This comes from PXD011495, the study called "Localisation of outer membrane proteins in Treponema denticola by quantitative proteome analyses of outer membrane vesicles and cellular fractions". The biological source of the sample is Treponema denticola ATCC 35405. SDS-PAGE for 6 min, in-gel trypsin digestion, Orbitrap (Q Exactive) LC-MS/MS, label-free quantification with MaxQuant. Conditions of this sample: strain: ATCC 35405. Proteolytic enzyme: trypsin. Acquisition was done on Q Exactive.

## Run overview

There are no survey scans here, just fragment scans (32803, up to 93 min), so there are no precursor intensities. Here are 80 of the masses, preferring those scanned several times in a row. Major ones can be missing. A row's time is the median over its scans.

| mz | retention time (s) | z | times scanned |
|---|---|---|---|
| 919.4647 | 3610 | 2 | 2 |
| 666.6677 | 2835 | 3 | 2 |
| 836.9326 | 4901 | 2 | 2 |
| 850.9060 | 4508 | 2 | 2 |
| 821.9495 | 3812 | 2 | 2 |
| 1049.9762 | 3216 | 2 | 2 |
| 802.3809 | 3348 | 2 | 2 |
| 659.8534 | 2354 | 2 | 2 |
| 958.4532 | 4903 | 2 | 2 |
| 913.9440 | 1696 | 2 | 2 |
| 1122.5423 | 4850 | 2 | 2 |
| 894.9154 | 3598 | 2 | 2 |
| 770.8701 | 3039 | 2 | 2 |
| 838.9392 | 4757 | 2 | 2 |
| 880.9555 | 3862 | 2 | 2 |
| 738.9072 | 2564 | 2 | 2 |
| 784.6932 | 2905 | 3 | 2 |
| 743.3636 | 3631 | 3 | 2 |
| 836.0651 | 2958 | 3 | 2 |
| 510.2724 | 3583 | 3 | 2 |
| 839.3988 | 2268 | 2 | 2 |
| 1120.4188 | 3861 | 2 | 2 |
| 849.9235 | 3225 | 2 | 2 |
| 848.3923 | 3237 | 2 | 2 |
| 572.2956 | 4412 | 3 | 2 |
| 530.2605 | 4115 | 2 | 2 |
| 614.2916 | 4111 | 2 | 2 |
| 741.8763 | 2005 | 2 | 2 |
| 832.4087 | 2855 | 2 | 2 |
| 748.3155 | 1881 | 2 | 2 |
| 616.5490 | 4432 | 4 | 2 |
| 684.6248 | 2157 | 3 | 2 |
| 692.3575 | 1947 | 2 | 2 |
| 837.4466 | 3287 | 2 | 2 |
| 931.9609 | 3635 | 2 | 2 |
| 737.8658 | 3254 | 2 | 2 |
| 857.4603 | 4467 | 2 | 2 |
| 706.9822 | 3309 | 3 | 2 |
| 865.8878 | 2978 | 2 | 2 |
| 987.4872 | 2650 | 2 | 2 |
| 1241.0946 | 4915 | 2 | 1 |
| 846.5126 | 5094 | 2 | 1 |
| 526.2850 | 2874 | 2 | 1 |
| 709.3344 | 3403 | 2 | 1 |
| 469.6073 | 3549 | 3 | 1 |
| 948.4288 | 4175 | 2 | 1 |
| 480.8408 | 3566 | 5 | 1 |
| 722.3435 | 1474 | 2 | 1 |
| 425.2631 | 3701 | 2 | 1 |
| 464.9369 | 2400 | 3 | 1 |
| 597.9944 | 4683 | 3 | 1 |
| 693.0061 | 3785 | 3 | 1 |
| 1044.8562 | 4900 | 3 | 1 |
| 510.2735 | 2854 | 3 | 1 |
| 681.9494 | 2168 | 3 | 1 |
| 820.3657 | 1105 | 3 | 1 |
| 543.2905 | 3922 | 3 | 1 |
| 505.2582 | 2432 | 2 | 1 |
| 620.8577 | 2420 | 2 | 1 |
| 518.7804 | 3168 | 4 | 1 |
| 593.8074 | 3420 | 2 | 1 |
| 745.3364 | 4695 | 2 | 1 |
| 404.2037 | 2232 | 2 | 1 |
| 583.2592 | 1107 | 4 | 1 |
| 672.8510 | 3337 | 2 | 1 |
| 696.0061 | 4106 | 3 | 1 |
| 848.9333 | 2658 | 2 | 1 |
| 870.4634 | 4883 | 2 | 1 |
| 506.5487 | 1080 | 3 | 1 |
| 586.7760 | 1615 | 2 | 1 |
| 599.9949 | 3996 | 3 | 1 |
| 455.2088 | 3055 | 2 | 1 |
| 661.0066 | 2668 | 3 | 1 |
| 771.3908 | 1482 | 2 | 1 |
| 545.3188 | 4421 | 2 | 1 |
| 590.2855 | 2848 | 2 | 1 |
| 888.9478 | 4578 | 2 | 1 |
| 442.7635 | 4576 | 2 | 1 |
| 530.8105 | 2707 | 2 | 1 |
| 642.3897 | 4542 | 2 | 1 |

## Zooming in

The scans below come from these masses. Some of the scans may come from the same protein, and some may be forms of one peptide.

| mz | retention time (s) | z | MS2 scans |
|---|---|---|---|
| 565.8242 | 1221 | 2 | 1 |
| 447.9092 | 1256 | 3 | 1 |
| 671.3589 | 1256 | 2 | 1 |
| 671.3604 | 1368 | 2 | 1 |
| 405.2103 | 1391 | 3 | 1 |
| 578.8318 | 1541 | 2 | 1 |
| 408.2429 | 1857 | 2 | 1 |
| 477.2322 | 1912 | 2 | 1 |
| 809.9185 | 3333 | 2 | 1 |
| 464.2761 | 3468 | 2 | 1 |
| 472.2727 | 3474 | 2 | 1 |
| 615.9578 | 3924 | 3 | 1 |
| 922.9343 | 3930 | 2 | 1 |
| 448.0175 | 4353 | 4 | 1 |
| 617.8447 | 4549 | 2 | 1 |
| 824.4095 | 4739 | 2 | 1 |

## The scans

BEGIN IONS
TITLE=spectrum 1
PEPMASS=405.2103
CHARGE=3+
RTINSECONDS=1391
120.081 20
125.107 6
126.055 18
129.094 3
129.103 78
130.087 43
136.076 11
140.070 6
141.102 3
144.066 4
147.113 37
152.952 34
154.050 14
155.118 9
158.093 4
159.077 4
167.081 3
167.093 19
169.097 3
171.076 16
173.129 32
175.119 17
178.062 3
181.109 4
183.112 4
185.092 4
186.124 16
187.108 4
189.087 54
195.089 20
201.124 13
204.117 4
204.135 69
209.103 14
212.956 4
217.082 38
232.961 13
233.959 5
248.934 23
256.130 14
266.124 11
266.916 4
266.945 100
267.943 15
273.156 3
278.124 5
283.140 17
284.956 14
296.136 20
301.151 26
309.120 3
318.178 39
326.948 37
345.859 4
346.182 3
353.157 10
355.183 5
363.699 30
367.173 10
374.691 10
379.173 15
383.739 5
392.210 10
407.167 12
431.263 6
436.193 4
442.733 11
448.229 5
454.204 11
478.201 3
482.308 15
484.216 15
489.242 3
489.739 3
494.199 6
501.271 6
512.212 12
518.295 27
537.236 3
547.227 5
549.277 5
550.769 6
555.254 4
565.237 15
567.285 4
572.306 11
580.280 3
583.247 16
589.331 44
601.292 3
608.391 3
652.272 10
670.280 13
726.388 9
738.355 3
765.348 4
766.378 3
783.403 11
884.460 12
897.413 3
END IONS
Hits: {"LSETGHASINGK": 0.99}
From: Lipoprotein (TDE_0324, Q73QW9)
Ions assigned:
129.103  y1-H2O
130.087  y1-NH3
147.113  y1
173.129  a2
183.112  b2-H2O
186.124  y2-H2O
187.108  y2-NH3
201.124  b2
204.135  y2
266.124  internal GHA
278.124  internal TGH-H2O
296.136  internal TGH
301.151  y3-NH3
318.178  y3
353.157  internal GHAS
355.183  y7-NH3(2+)
363.699  y7(2+)
367.173  internal TGHA
392.210  y8(2+)
431.263  y4
442.733  y9(2+)
501.271  y5-NH3
518.295  y5
550.769  y11(2+)
572.306  y6-NH3
589.331  y6
726.388  y7
765.348  b8-H2O
766.378  y8-NH3
884.460  y9

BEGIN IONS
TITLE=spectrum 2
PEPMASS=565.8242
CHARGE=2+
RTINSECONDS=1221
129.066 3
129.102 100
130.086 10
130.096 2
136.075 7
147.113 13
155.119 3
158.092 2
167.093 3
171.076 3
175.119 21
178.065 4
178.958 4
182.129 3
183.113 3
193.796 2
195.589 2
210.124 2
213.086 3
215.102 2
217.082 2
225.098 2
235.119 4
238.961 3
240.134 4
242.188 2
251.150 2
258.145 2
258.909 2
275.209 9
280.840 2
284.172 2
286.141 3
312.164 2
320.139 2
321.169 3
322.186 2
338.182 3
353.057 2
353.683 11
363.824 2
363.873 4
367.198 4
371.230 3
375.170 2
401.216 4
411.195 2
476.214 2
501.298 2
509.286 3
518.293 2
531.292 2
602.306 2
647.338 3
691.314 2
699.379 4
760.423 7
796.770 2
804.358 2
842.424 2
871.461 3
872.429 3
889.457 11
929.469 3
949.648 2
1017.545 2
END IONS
Hits: {"IKELENEKK": 0.98}
From: Lipoprotein (TDE_0324, Q73QW9)
Ions assigned:
129.102  y1-H2O
130.086  y1-NH3
147.113  y1
242.188  b2
275.209  y2
371.230  b3
509.286  y8(2+)
518.293  y4
647.338  y5
760.423  y6
871.461  y7-H2O
872.429  y7-NH3
889.457  y7
1017.545  y8

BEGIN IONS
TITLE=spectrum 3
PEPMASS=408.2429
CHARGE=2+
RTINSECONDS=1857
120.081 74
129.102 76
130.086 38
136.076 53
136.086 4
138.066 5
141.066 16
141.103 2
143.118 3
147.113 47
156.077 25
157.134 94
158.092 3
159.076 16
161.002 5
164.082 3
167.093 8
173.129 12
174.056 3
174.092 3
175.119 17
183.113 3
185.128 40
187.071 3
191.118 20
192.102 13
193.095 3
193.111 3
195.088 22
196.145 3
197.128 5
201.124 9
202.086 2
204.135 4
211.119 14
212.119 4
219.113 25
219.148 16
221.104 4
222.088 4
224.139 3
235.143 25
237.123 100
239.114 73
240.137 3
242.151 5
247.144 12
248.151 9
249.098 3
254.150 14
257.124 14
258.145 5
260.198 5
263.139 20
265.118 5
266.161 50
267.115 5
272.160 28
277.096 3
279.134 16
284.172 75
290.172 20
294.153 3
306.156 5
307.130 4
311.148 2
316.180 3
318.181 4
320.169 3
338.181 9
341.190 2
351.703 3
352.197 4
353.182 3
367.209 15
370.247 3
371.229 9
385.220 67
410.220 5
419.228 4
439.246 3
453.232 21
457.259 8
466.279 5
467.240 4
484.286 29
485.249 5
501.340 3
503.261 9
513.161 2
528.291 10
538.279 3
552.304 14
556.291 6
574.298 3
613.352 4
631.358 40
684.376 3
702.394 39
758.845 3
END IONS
Hits: {"IAFVTHK": 0.95}
From: Lipoprotein (TDE_0324, Q73QW9)
Ions assigned:
120.081  imm(F)
129.102  y1-H2O
130.086  y1-NH3
147.113  y1
157.134  a2
185.128  b2
266.161  y2-H2O
284.172  y2
316.180  y5(2+)
318.181  internal AFV
320.169  internal VTH-H2O
338.181  internal VTH
351.703  y6(2+)
367.209  y3-H2O
385.220  y3
419.228  internal AFVT
466.279  y4-H2O
484.286  y4
485.249  internal FVTH
631.358  y5
702.394  y6

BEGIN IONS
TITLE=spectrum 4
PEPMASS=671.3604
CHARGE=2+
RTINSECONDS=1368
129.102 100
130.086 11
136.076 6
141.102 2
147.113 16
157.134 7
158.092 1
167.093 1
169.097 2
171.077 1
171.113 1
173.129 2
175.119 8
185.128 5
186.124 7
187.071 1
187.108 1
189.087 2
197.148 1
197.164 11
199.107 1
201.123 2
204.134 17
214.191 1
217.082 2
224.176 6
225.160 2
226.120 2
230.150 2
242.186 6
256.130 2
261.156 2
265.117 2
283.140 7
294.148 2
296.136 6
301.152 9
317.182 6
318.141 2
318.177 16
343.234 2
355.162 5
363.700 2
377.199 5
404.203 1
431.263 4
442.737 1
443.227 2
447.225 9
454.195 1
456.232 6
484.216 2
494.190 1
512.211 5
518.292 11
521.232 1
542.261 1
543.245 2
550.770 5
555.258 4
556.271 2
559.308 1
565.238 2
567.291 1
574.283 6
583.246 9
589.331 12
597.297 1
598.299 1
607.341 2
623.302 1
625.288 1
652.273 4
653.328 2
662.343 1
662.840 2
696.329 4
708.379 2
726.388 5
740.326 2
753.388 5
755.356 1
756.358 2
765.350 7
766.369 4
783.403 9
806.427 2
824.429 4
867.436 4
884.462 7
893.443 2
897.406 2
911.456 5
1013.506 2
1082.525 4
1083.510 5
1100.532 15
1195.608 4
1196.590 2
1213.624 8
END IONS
Compared with scan 1, this peptide measures about 128.10 Da heavier. Shared peaks include that scan's y4, y5, y6, y7, y7(2+), y9, y9(2+) and y11(2+).
Hits: {"KLSETGHASINGK": 0.99}
From: Lipoprotein (TDE_0324, Q73QW9)
Ions assigned:
129.102  y1-H2O
130.086  y1-NH3
147.113  y1
173.129  internal LS-CO
186.124  y2-H2O
187.108  y2-NH3
189.087  internal SE-CO
201.123  internal LS
204.134  y2
214.191  a2
217.082  internal SE
224.176  b2-H2O
225.160  b2-NH3
242.186  b2
296.136  internal TGH
301.152  y3-NH3
318.177  y3
363.700  y7(2+)
377.199  b7(2+)
404.203  b8-NH3(2+)
431.263  y4
442.737  y9(2+)
447.225  b9-H2O(2+)
456.232  b9(2+)
518.292  y5
542.261  y11-NH3(2+)
550.770  y11(2+)
559.308  b5
589.331  y6
662.840  precursor-NH3(2+)
708.379  y7-H2O
726.388  y7
753.388  b7
783.403  y8
824.429  b8
867.436  y9-NH3
884.462  y9
893.443  b9-H2O
911.456  b9
1013.506  y10
1082.525  y11-H2O
1083.510  y11-NH3
1100.532  y11
1195.608  b12
1196.590  y12-NH3
1213.624  y12

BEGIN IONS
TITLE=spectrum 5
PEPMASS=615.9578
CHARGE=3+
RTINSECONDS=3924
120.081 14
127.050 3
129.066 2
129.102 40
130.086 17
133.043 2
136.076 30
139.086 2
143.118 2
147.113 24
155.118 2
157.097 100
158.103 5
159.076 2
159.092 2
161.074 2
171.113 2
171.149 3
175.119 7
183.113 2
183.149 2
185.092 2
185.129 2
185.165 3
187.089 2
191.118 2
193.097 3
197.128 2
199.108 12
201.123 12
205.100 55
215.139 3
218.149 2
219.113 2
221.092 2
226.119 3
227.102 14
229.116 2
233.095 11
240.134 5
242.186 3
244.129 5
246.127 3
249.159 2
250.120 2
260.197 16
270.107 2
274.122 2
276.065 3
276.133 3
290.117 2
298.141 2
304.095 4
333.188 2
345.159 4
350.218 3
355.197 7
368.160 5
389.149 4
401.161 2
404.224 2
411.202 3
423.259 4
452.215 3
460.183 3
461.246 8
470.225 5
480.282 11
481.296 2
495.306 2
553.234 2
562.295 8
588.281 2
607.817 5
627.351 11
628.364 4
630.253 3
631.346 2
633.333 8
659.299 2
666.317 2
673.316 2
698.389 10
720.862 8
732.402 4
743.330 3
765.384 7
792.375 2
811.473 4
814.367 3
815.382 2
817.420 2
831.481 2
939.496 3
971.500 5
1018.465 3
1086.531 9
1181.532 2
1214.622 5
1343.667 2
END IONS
Hits: {"TMGDPEKDC(+57.02)LAFGYLK selected as M+1": 0.99}
From: Lipoprotein (TDE_0324, Q73QW9)
Ions assigned:
120.081  imm(F)
129.102  y1-H2O
130.086  y1-NH3
133.043  imm(C(cam))
136.076  imm(Y)
147.113  y1
205.100  a2
233.095  b2
242.186  y2-H2O
260.197  y2
270.107  internal GDP
276.133  internal AFG
290.117  b3
304.095  internal MGD
345.159  internal C(+57.02)LA
355.197  internal PEK
368.160  internal FGY
389.149  internal DC(+57.02)L
423.259  y3
460.183  internal DC(+57.02)LA
470.225  internal DPEK
480.282  y4
607.817  y10(2+)
627.351  y5
630.253  internal PEKDC(+57.02)
698.389  y6
720.862  y12(2+)
811.473  y7
971.500  y8
1086.531  y9
1214.622  y10
1343.667  y11

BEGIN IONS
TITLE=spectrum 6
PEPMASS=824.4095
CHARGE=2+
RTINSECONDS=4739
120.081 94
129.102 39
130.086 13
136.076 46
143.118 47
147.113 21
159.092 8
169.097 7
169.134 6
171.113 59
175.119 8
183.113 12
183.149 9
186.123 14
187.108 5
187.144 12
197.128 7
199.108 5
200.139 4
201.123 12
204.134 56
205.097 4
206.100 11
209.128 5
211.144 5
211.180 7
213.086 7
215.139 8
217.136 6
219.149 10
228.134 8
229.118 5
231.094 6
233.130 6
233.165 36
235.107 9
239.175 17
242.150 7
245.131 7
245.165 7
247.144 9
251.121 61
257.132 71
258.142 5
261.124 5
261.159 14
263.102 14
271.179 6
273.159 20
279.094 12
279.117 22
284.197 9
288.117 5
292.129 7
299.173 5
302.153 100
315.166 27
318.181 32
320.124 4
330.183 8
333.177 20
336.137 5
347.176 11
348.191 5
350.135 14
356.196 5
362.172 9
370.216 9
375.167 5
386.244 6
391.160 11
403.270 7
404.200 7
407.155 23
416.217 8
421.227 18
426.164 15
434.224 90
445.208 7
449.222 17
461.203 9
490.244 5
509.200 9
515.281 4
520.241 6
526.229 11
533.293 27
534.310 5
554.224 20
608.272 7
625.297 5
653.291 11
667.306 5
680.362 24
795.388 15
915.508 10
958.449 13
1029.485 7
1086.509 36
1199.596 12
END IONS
Hits: {"GLMFIGAYDFVTEGK": 0.99}
From: Lipoprotein (TDE_0324, Q73QW9)
Ions assigned:
120.081  imm(F)
129.102  y1-H2O
130.086  y1-NH3
136.076  imm(Y)
143.118  a2
147.113  y1
171.113  b2
183.113  internal VT-H2O
186.123  y2-H2O
187.108  y2-NH3
201.123  internal VT
204.134  y2
217.136  internal LM-CO
219.149  internal FV-CO
233.165  internal FI-CO
235.107  internal AY
242.150  internal IGA
245.131  internal LM
247.144  internal FV
251.121  internal MF-CO
261.159  internal FI
263.102  internal DF
279.117  internal MF
288.117  internal TEG
292.129  internal GAY
302.153  b3
315.166  y3-H2O
318.181  internal FIG
330.183  internal FVT-H2O
333.177  y3
348.191  internal FVT
350.135  internal AYD
362.172  internal DFV
407.155  internal GAYD
416.217  y4-H2O
421.227  a4
426.164  internal YDF
434.224  y4
449.222  b4
515.281  y5-H2O
533.293  y5
680.362  y6
795.388  y7
958.449  y8
1029.485  y9
1086.509  y10
1199.596  y11

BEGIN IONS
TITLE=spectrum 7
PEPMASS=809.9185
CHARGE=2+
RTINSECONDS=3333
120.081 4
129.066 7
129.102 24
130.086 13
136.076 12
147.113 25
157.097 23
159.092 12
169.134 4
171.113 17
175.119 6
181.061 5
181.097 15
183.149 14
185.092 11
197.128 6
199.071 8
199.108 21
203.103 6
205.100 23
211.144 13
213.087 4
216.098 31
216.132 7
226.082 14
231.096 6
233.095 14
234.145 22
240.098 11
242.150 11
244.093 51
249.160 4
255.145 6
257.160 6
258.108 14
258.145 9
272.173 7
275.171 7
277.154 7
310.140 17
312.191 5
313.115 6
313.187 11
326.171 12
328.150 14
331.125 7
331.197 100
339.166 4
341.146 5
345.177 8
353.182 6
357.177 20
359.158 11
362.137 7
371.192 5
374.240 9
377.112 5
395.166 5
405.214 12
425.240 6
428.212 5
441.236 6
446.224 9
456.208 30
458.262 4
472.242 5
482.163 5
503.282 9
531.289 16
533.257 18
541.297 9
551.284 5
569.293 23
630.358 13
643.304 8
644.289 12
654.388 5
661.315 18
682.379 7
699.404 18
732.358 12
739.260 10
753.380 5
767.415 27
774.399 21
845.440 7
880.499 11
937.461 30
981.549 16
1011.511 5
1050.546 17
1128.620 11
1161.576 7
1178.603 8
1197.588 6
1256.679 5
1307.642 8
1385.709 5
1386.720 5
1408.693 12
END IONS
Hits: {"IPTEQLYIQSDPSK": 0.99}
From: Lipoprotein (TDE_0324, Q73QW9)
Ions assigned:
129.102  y1-H2O
130.086  y1-NH3
136.076  imm(Y)
147.113  y1
183.149  a2
211.144  b2
216.132  y2-H2O
234.145  y2
310.140  internal PTE-H2O
312.191  b3
313.115  internal QSD-H2O
313.187  y3-H2O
328.150  internal PTE
331.125  internal QSD
331.197  y3
341.146  internal TEQ-H2O
353.182  internal EQL-H2O
359.158  internal TEQ
371.192  internal EQL
405.214  internal QLY
428.212  y4-H2O
441.236  b4
446.224  y4
456.208  internal PTEQ
472.242  internal TEQL
533.257  y5
541.297  a5
551.284  b5-H2O
569.293  b5
643.304  y6-H2O
644.289  y6-NH3
661.315  y6
682.379  b6
732.358  internal PTEQLY
753.380  y13(2+)
774.399  y7
845.440  b7
937.461  y8
1050.546  y9
1161.576  y10-NH3
1178.603  y10
1307.642  y11
1408.693  y12
Probably co-isolated: NEIWDNM(+15.99)PVEVQK, 2+, precursor 809.38. Ions: b2 244.093, y2 275.171, b3 357.177, y3 374.240, y4 503.282, y6 699.404

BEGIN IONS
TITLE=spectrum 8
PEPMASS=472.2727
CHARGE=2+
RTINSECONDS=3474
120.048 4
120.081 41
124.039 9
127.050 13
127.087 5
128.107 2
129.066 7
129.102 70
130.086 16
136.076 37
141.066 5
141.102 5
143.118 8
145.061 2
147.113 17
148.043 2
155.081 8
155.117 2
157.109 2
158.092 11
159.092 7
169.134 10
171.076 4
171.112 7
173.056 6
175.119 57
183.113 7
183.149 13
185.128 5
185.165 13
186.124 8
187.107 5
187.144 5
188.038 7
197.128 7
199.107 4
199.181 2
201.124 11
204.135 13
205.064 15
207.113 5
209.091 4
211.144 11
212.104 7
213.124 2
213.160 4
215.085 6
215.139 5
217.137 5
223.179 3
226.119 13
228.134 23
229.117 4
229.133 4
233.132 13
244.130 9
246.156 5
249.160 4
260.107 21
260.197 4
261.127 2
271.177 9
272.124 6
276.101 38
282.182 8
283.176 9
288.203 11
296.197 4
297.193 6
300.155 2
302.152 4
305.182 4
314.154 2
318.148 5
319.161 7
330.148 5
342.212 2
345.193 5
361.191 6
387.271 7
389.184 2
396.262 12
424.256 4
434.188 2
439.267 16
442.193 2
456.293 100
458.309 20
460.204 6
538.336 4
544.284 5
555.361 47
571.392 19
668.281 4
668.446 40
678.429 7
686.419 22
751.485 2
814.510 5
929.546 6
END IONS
Hits: {"AGM(+15.99)IVPLAR": 0.99}
From: Lipoprotein (TDE_0324, Q73QW9)
Ions assigned:
129.066  b2
157.109  y1-H2O
158.092  y1-NH3
175.119  y1
212.104  b3-CH4SO
246.156  y2
276.101  b3
282.182  internal PLA
318.148  internal GM(+15.99)I
342.212  y3-NH3
361.191  a4
389.184  b4
424.256  b5-CH4SO
439.267  y4-NH3
456.293  y4
538.336  y5-NH3
555.361  y5
668.446  y6
751.485  y7-CH4SO

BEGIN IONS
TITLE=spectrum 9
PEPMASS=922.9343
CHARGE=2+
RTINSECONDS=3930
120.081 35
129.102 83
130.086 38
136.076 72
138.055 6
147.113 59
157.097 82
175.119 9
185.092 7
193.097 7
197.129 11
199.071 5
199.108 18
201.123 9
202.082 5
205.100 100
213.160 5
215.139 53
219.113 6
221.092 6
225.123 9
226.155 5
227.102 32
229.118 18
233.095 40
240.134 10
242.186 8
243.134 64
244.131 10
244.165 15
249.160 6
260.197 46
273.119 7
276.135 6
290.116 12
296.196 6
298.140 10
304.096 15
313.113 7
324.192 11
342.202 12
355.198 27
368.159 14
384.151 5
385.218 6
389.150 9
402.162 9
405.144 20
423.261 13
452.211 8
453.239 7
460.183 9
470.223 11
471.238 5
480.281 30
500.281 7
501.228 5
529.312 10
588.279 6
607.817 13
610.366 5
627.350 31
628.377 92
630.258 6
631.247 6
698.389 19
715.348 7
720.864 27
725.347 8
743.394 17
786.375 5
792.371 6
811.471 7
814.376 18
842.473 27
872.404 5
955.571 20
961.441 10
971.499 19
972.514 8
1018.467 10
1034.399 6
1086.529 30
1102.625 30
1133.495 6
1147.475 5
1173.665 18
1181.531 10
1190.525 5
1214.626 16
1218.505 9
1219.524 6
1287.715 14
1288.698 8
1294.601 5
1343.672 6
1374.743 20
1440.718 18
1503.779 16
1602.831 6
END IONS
Hits: {"TMGDPEKDC(+57.02)LAFGYLK": 0.99}
From: Lipoprotein (TDE_0324, Q73QW9)
Ions assigned:
120.081  imm(F)
129.102  y1-H2O
130.086  y1-NH3
136.076  imm(Y)
147.113  y1
205.100  a2
233.095  b2
242.186  y2-H2O
260.197  y2
276.135  internal AFG
290.116  b3
304.096  internal MGD
355.198  internal PEK
368.159  internal FGY
389.150  internal DC(+57.02)L
405.144  b4
423.261  y3
460.183  internal DC(+57.02)LA
470.223  internal DPEK
480.281  y4
607.817  y10(2+)
627.350  y5
630.258  internal PEKDC(+57.02)
698.389  y6
720.864  y12(2+)
811.471  y7
872.404  y15(2+)
971.499  y8
1034.399  b9
1086.529  y9
1147.475  b10
1190.525  a11
1214.626  y10
1218.505  b11
1343.672  y11
1440.718  y12
Probably co-isolated: ELVESNAFIVDVREPK, 2+, precursor 922.99. Ions: b2 243.134, y2 244.165, b3 342.202, y4 529.312, y5 628.377, y7 842.473, y9 1102.625, y10 1173.665, y12 1374.743, y13 1503.779

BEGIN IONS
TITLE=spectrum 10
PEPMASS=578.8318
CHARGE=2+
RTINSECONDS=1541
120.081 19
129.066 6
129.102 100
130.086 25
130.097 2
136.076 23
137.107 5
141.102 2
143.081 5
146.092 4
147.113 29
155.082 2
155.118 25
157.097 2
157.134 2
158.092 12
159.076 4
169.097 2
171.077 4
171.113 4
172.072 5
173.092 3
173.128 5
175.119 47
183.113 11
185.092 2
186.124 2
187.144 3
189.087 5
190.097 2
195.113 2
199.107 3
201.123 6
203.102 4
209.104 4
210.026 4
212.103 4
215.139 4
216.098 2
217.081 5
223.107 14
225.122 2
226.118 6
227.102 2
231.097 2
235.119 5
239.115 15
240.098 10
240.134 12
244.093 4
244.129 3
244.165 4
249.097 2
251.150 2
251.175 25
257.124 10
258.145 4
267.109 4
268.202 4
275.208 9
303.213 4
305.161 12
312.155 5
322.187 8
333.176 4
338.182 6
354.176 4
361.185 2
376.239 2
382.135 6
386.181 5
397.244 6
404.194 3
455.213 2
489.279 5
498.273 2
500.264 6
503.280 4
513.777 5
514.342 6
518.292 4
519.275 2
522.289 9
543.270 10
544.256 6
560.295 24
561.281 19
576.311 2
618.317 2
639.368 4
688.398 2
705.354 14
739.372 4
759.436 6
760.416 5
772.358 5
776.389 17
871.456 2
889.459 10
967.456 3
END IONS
Relative to scan 2, the neutral mass is about 26.02 Da heavier. Shared peaks include that scan's y1, y2, y4, y6 and y7. Shifted by that mass: scan 2's b2 to 268.202, b3 to 397.244.
Hits: {"(+26.02)-IKELENEKK": 0.75}
From: Lipoprotein (TDE_0324, Q73QW9), if the peptide is right
Ions assigned:
129.102  y1-H2O
130.086  y1-NH3
147.113  y1
251.175  b2-NH3
268.202  b2
275.208  y2
397.244  b3
518.292  y4
639.368  b5
760.416  y6
871.456  y7-H2O
889.459  y7

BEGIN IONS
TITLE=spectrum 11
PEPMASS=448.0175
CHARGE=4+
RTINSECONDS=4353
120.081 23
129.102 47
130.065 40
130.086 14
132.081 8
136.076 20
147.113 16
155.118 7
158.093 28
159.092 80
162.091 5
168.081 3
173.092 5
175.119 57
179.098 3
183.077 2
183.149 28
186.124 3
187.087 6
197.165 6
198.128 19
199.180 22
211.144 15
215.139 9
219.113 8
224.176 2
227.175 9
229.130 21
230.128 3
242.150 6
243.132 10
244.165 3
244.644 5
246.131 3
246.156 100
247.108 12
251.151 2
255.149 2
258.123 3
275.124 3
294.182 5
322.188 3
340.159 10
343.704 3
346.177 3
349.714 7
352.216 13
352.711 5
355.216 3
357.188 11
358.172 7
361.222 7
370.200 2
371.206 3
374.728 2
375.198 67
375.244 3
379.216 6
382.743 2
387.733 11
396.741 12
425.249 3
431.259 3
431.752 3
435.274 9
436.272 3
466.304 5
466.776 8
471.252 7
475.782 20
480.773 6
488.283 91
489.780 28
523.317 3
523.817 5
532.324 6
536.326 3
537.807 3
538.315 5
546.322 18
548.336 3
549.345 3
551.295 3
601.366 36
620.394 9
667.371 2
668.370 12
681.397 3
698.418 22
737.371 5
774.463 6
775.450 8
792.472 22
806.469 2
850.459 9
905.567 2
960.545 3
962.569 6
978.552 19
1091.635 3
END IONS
Hits: {"KLLQHTAWLPLIEAR": 0.99}
From: Lipoprotein (TDE_0324, Q73QW9)
Ions assigned:
158.093  y1-NH3
159.092  imm(W)
173.092  internal TA
175.119  y1
179.098  y3-H2O(2+)
183.149  internal LP-CO
199.180  internal LL-CO
211.144  internal LP
215.139  internal IE-CO
224.176  b2-H2O
227.175  internal LL
229.130  y2-NH3
230.128  internal AW-CO
242.150  internal LQ
243.132  internal IE
244.644  y4(2+)
246.156  y2
258.123  internal AW
349.714  y6(2+)
352.216  b6-H2O(2+)
352.711  b6-NH3(2+)
357.188  y3-H2O
358.172  y3-NH3
361.222  b6(2+)
371.206  internal AWL
375.198  y3
387.733  b7-H2O(2+)
396.741  b7(2+)
466.304  b4-NH3
471.252  y4-NH3
480.773  b8-H2O(2+)
488.283  y4
489.780  b8(2+)
537.807  b9-NH3(2+)
546.322  b9(2+)
601.366  y5
681.397  y6-NH3
698.418  y6
774.463  b7-H2O
775.450  b7-NH3
792.472  b7
960.545  b8-H2O
978.552  b8
1091.635  b9

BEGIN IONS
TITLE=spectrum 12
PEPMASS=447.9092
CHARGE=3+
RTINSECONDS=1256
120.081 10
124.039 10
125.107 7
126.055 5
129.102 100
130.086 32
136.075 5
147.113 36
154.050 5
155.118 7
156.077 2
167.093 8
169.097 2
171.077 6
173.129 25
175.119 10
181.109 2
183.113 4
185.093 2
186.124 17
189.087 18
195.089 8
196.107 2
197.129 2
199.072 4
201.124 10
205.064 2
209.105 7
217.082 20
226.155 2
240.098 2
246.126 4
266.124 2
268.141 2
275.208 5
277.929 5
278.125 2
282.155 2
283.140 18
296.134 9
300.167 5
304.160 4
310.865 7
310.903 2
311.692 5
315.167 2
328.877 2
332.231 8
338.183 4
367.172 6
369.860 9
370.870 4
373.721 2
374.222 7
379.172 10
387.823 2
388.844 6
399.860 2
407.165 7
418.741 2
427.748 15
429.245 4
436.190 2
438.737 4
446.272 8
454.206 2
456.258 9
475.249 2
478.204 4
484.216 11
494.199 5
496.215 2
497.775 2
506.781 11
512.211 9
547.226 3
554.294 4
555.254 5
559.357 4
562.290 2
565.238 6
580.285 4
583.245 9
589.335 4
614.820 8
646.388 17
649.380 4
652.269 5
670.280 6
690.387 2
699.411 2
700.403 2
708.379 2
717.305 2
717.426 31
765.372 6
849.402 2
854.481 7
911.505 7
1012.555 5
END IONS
Relative to scan 1, the neutral mass is about 128.10 Da heavier. Recurring here: scan 1's b2 and y1. Shifted by that mass: scan 1's y2 to 332.231 (y3 here), y3 to 446.272 (y4 here), y4 to 559.357 (y5 here), y5 to 646.388 (y6 here), y6 to 717.426 (y7 here).
Hits: {"LSETGHASINGKK": 0.99}
From: Lipoprotein (TDE_0324, Q73QW9)
Ions assigned:
129.102  y1-H2O
130.086  y1-NH3
147.113  y1
173.129  a2
183.113  b2-H2O
201.124  b2
266.124  internal GHA
275.208  y2
278.125  internal TGH-H2O
296.134  internal TGH
300.167  internal NGK
315.167  internal SIN
332.231  y3
367.172  internal TGHA
418.741  y8-H2O(2+)
427.748  y8(2+)
429.245  y4-NH3
446.272  y4
456.258  y9(2+)
497.775  y10-H2O(2+)
506.781  y10(2+)
559.357  y5
614.820  y12(2+)
646.388  y6
699.411  y7-H2O
700.403  y7-NH3
717.426  y7
854.481  y8
911.505  y9
1012.555  y10

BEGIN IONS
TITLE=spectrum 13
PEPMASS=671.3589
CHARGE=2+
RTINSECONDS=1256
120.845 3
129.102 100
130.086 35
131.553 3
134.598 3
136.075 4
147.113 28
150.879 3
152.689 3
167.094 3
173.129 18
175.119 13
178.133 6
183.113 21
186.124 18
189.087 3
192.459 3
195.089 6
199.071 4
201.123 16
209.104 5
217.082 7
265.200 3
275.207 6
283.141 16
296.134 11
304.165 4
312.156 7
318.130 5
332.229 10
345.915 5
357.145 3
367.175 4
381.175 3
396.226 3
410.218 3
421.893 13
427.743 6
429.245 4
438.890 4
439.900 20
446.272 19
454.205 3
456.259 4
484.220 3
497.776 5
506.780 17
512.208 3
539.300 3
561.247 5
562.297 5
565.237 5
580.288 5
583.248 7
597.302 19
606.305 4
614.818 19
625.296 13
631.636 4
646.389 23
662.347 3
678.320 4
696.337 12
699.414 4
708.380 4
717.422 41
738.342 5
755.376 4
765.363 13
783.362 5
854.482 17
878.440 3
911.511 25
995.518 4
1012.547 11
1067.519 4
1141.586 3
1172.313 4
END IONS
Same neutral mass as scan 12, at another charge and at about the same time. Shared peaks include scan 12's y7, y8, y8(2+), y9, y9(2+), y10, y10(2+) and y12(2+).
Hits: {"LSETGHASINGKK": 0.99}
From: Lipoprotein (TDE_0324, Q73QW9)
Ions assigned:
129.102  y1-H2O
130.086  y1-NH3
147.113  y1
167.094  internal GH-CO
173.129  a2
183.113  b2-H2O
186.124  internal GK
189.087  internal SE-CO
195.089  internal GH
199.071  internal SE-H2O
201.123  b2
209.104  internal HA
217.082  internal SE
275.207  y2
296.134  internal TGH
312.156  b3-H2O
318.130  internal SET
332.229  y3
367.175  internal TGHA
427.743  y8(2+)
429.245  y4-NH3
446.272  y4
456.259  y9(2+)
497.776  y10-H2O(2+)
506.780  y10(2+)
562.297  y11-H2O(2+)
597.302  a6
606.305  y12-NH3(2+)
614.818  y12(2+)
625.296  b6
646.389  y6
662.347  precursor-H2O(2+)
678.320  b7-H2O
696.337  b7
699.414  y7-H2O
717.422  y7
765.363  b8-H2O
783.362  b8
854.482  y8
878.440  b9-H2O
911.511  y9
995.518  y10-NH3
1012.547  y10
1067.519  b11
1141.586  y11

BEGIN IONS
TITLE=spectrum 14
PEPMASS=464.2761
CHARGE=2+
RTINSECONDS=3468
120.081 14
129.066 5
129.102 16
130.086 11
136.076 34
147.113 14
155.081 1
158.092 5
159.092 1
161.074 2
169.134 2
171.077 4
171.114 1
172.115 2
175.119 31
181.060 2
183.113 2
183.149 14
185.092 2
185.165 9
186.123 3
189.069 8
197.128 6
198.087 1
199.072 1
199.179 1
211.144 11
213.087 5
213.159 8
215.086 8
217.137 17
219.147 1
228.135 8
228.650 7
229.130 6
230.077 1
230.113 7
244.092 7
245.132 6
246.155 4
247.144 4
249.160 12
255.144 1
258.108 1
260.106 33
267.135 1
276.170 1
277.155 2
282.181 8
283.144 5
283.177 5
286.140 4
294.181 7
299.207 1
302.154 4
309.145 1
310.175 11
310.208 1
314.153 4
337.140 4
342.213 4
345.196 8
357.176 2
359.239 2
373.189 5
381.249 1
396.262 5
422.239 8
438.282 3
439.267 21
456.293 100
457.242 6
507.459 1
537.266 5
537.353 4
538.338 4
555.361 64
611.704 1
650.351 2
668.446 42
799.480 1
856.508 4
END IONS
Compared with scan 8, this peptide measures about 15.99 Da lighter. Recurring here: that scan's b2, y1, y2, y4, y5 and y6. Shifted by that mass: that scan's b3 to 260.106, b4 to 373.189.
Hits: {"AGMIVPLAR": 0.99}
From: Lipoprotein (TDE_0324, Q73QW9)
Ions assigned:
129.066  b2
158.092  y1-NH3
161.074  internal GM-CO
169.134  internal VP-CO
175.119  y1
183.149  internal PL-CO
185.165  internal IV-CO
189.069  internal GM
197.128  internal VP
211.144  internal PL
213.159  internal IV
217.137  internal MI-CO
228.650  y4(2+)
229.130  y2-NH3
245.132  internal MI
246.155  y2
260.106  b3
282.181  internal PLA
302.154  internal GMI
342.213  y3-NH3
345.196  a4
359.239  y3
373.189  b4
381.249  internal VPLA
438.282  y4-H2O
439.267  y4-NH3
456.293  y4
538.338  y5-NH3
555.361  y5
668.446  y6
799.480  y7
856.508  y8

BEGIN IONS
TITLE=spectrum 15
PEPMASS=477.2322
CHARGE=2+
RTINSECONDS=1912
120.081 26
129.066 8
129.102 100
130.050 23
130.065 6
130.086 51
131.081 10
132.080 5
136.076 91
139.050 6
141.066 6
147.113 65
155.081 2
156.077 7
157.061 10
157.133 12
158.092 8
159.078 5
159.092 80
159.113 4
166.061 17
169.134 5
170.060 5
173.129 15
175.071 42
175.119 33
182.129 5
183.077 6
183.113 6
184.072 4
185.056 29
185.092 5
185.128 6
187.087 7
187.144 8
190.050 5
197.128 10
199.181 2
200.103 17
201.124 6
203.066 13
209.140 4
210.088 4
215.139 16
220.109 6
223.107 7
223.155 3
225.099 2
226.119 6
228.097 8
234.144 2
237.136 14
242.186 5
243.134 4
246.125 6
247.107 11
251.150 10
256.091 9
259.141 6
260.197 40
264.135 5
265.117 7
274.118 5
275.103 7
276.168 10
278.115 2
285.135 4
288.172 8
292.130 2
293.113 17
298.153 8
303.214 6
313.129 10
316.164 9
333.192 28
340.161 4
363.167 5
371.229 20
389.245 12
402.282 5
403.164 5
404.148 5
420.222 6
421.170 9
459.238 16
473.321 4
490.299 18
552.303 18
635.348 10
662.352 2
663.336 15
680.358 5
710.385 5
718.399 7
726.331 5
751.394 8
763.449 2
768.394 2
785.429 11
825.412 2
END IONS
Hits: {"DSAQYELK": 0.98}
From: Lipoprotein (TDE_0324, Q73QW9)
Ions assigned:
129.102  y1-H2O
130.086  y1-NH3
136.076  imm(Y)
147.113  y1
175.071  a2
185.056  b2-H2O
203.066  b2
242.186  y2-H2O
256.091  b3-H2O
260.197  y2
363.167  internal AQY
371.229  y3-H2O
403.164  internal QYE-H2O
421.170  internal QYE
552.303  y4
662.352  y5-H2O
663.336  y5-NH3
680.358  y5
751.394  y6

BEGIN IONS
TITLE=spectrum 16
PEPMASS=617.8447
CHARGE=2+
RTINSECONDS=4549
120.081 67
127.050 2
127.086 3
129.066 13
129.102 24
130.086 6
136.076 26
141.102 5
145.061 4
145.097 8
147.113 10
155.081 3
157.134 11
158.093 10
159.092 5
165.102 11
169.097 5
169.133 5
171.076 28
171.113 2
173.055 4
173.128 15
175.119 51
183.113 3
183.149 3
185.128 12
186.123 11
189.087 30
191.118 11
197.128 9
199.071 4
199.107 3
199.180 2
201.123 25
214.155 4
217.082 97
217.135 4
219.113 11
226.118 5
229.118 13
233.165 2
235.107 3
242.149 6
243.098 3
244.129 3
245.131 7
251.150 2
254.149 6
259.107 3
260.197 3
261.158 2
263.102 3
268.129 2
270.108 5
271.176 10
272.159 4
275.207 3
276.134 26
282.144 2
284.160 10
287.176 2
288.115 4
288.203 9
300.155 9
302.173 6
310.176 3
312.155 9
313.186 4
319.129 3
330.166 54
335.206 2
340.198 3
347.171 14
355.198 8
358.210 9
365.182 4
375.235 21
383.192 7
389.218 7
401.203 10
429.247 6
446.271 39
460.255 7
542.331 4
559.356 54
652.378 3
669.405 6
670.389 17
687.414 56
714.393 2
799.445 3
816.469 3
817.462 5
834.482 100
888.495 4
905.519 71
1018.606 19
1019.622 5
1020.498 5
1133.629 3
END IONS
Hits: {"TDLAFQLASLR": 0.99}
From: Lipoprotein (TDE_0324, Q73QW9)
Ions assigned:
120.081  imm(F)
157.134  internal LA-CO
158.093  y1-NH3
173.128  internal SL-CO
175.119  y1
183.113  internal SL-H2O
185.128  internal LA
189.087  a2
191.118  internal AF-CO
199.071  b2-H2O
201.123  internal SL
214.155  internal QL-CO
217.082  b2
219.113  internal AF
229.118  internal DL
242.149  internal QL
254.149  internal LAS-H2O
271.176  y2-NH3
272.159  internal LAS
276.134  internal FQ
288.203  y2
300.155  internal DLA
302.173  a3
312.155  b3-H2O
313.186  internal QLA
330.166  b3
335.206  y6-H2O(2+)
347.171  internal AFQ
358.210  y3-NH3
375.235  y3
383.192  b4-H2O
389.218  internal FQL
401.203  b4
429.247  y4-NH3
446.271  y4
460.255  internal LAFQ
542.331  y5-NH3
559.356  y5
669.405  y6-H2O
670.389  y6-NH3
687.414  y6
816.469  y7-H2O
817.462  y7-NH3
834.482  y7
888.495  y8-NH3
905.519  y8
1018.606  y9
1133.629  y10

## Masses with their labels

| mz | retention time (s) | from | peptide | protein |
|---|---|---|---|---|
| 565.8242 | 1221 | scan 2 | IKELENEKK | Lipoprotein (Q73QW9) |
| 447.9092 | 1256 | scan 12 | LSETGHASINGKK | Lipoprotein (Q73QW9) |
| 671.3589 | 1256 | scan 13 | LSETGHASINGKK | Lipoprotein (Q73QW9) |
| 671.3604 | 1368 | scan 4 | KLSETGHASINGK | Lipoprotein (Q73QW9) |
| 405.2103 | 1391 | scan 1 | LSETGHASINGK | Lipoprotein (Q73QW9) |
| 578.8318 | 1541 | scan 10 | (+26.02)-IKELENEKK (uncertain) | Lipoprotein (Q73QW9), if the peptide is right |
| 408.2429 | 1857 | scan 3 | IAFVTHK | Lipoprotein (Q73QW9) |
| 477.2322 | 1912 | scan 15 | DSAQYELK | Lipoprotein (Q73QW9) |
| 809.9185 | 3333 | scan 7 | IPTEQLYIQSDPSK | Lipoprotein (Q73QW9) |
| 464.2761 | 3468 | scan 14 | AGMIVPLAR | Lipoprotein (Q73QW9) |
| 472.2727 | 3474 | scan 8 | AGM(+15.99)IVPLAR | Lipoprotein (Q73QW9) |
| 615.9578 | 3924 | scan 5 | TMGDPEKDC(+57.02)LAFGYLK selected as M+1 | Lipoprotein (Q73QW9) |
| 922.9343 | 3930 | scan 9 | TMGDPEKDC(+57.02)LAFGYLK | Lipoprotein (Q73QW9) |
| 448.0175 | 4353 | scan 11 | KLLQHTAWLPLIEAR | Lipoprotein (Q73QW9) |
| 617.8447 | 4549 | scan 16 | TDLAFQLASLR | Lipoprotein (Q73QW9) |
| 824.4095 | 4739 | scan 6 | GLMFIGAYDFVTEGK | Lipoprotein (Q73QW9) |

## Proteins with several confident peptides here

- Scans 1, 2, 3, 4, 5, 6, 7, 8, 9, 11, 12, 13, 14, 15 and 16: 12 peptides of Lipoprotein (TDE_0324, Q73QW9). These scans cover residues 32-45, 50-79, 106-116, 136-142, 144-167, 169-176 and 183-206 of its 206 residues. Scan 10 may belong here too.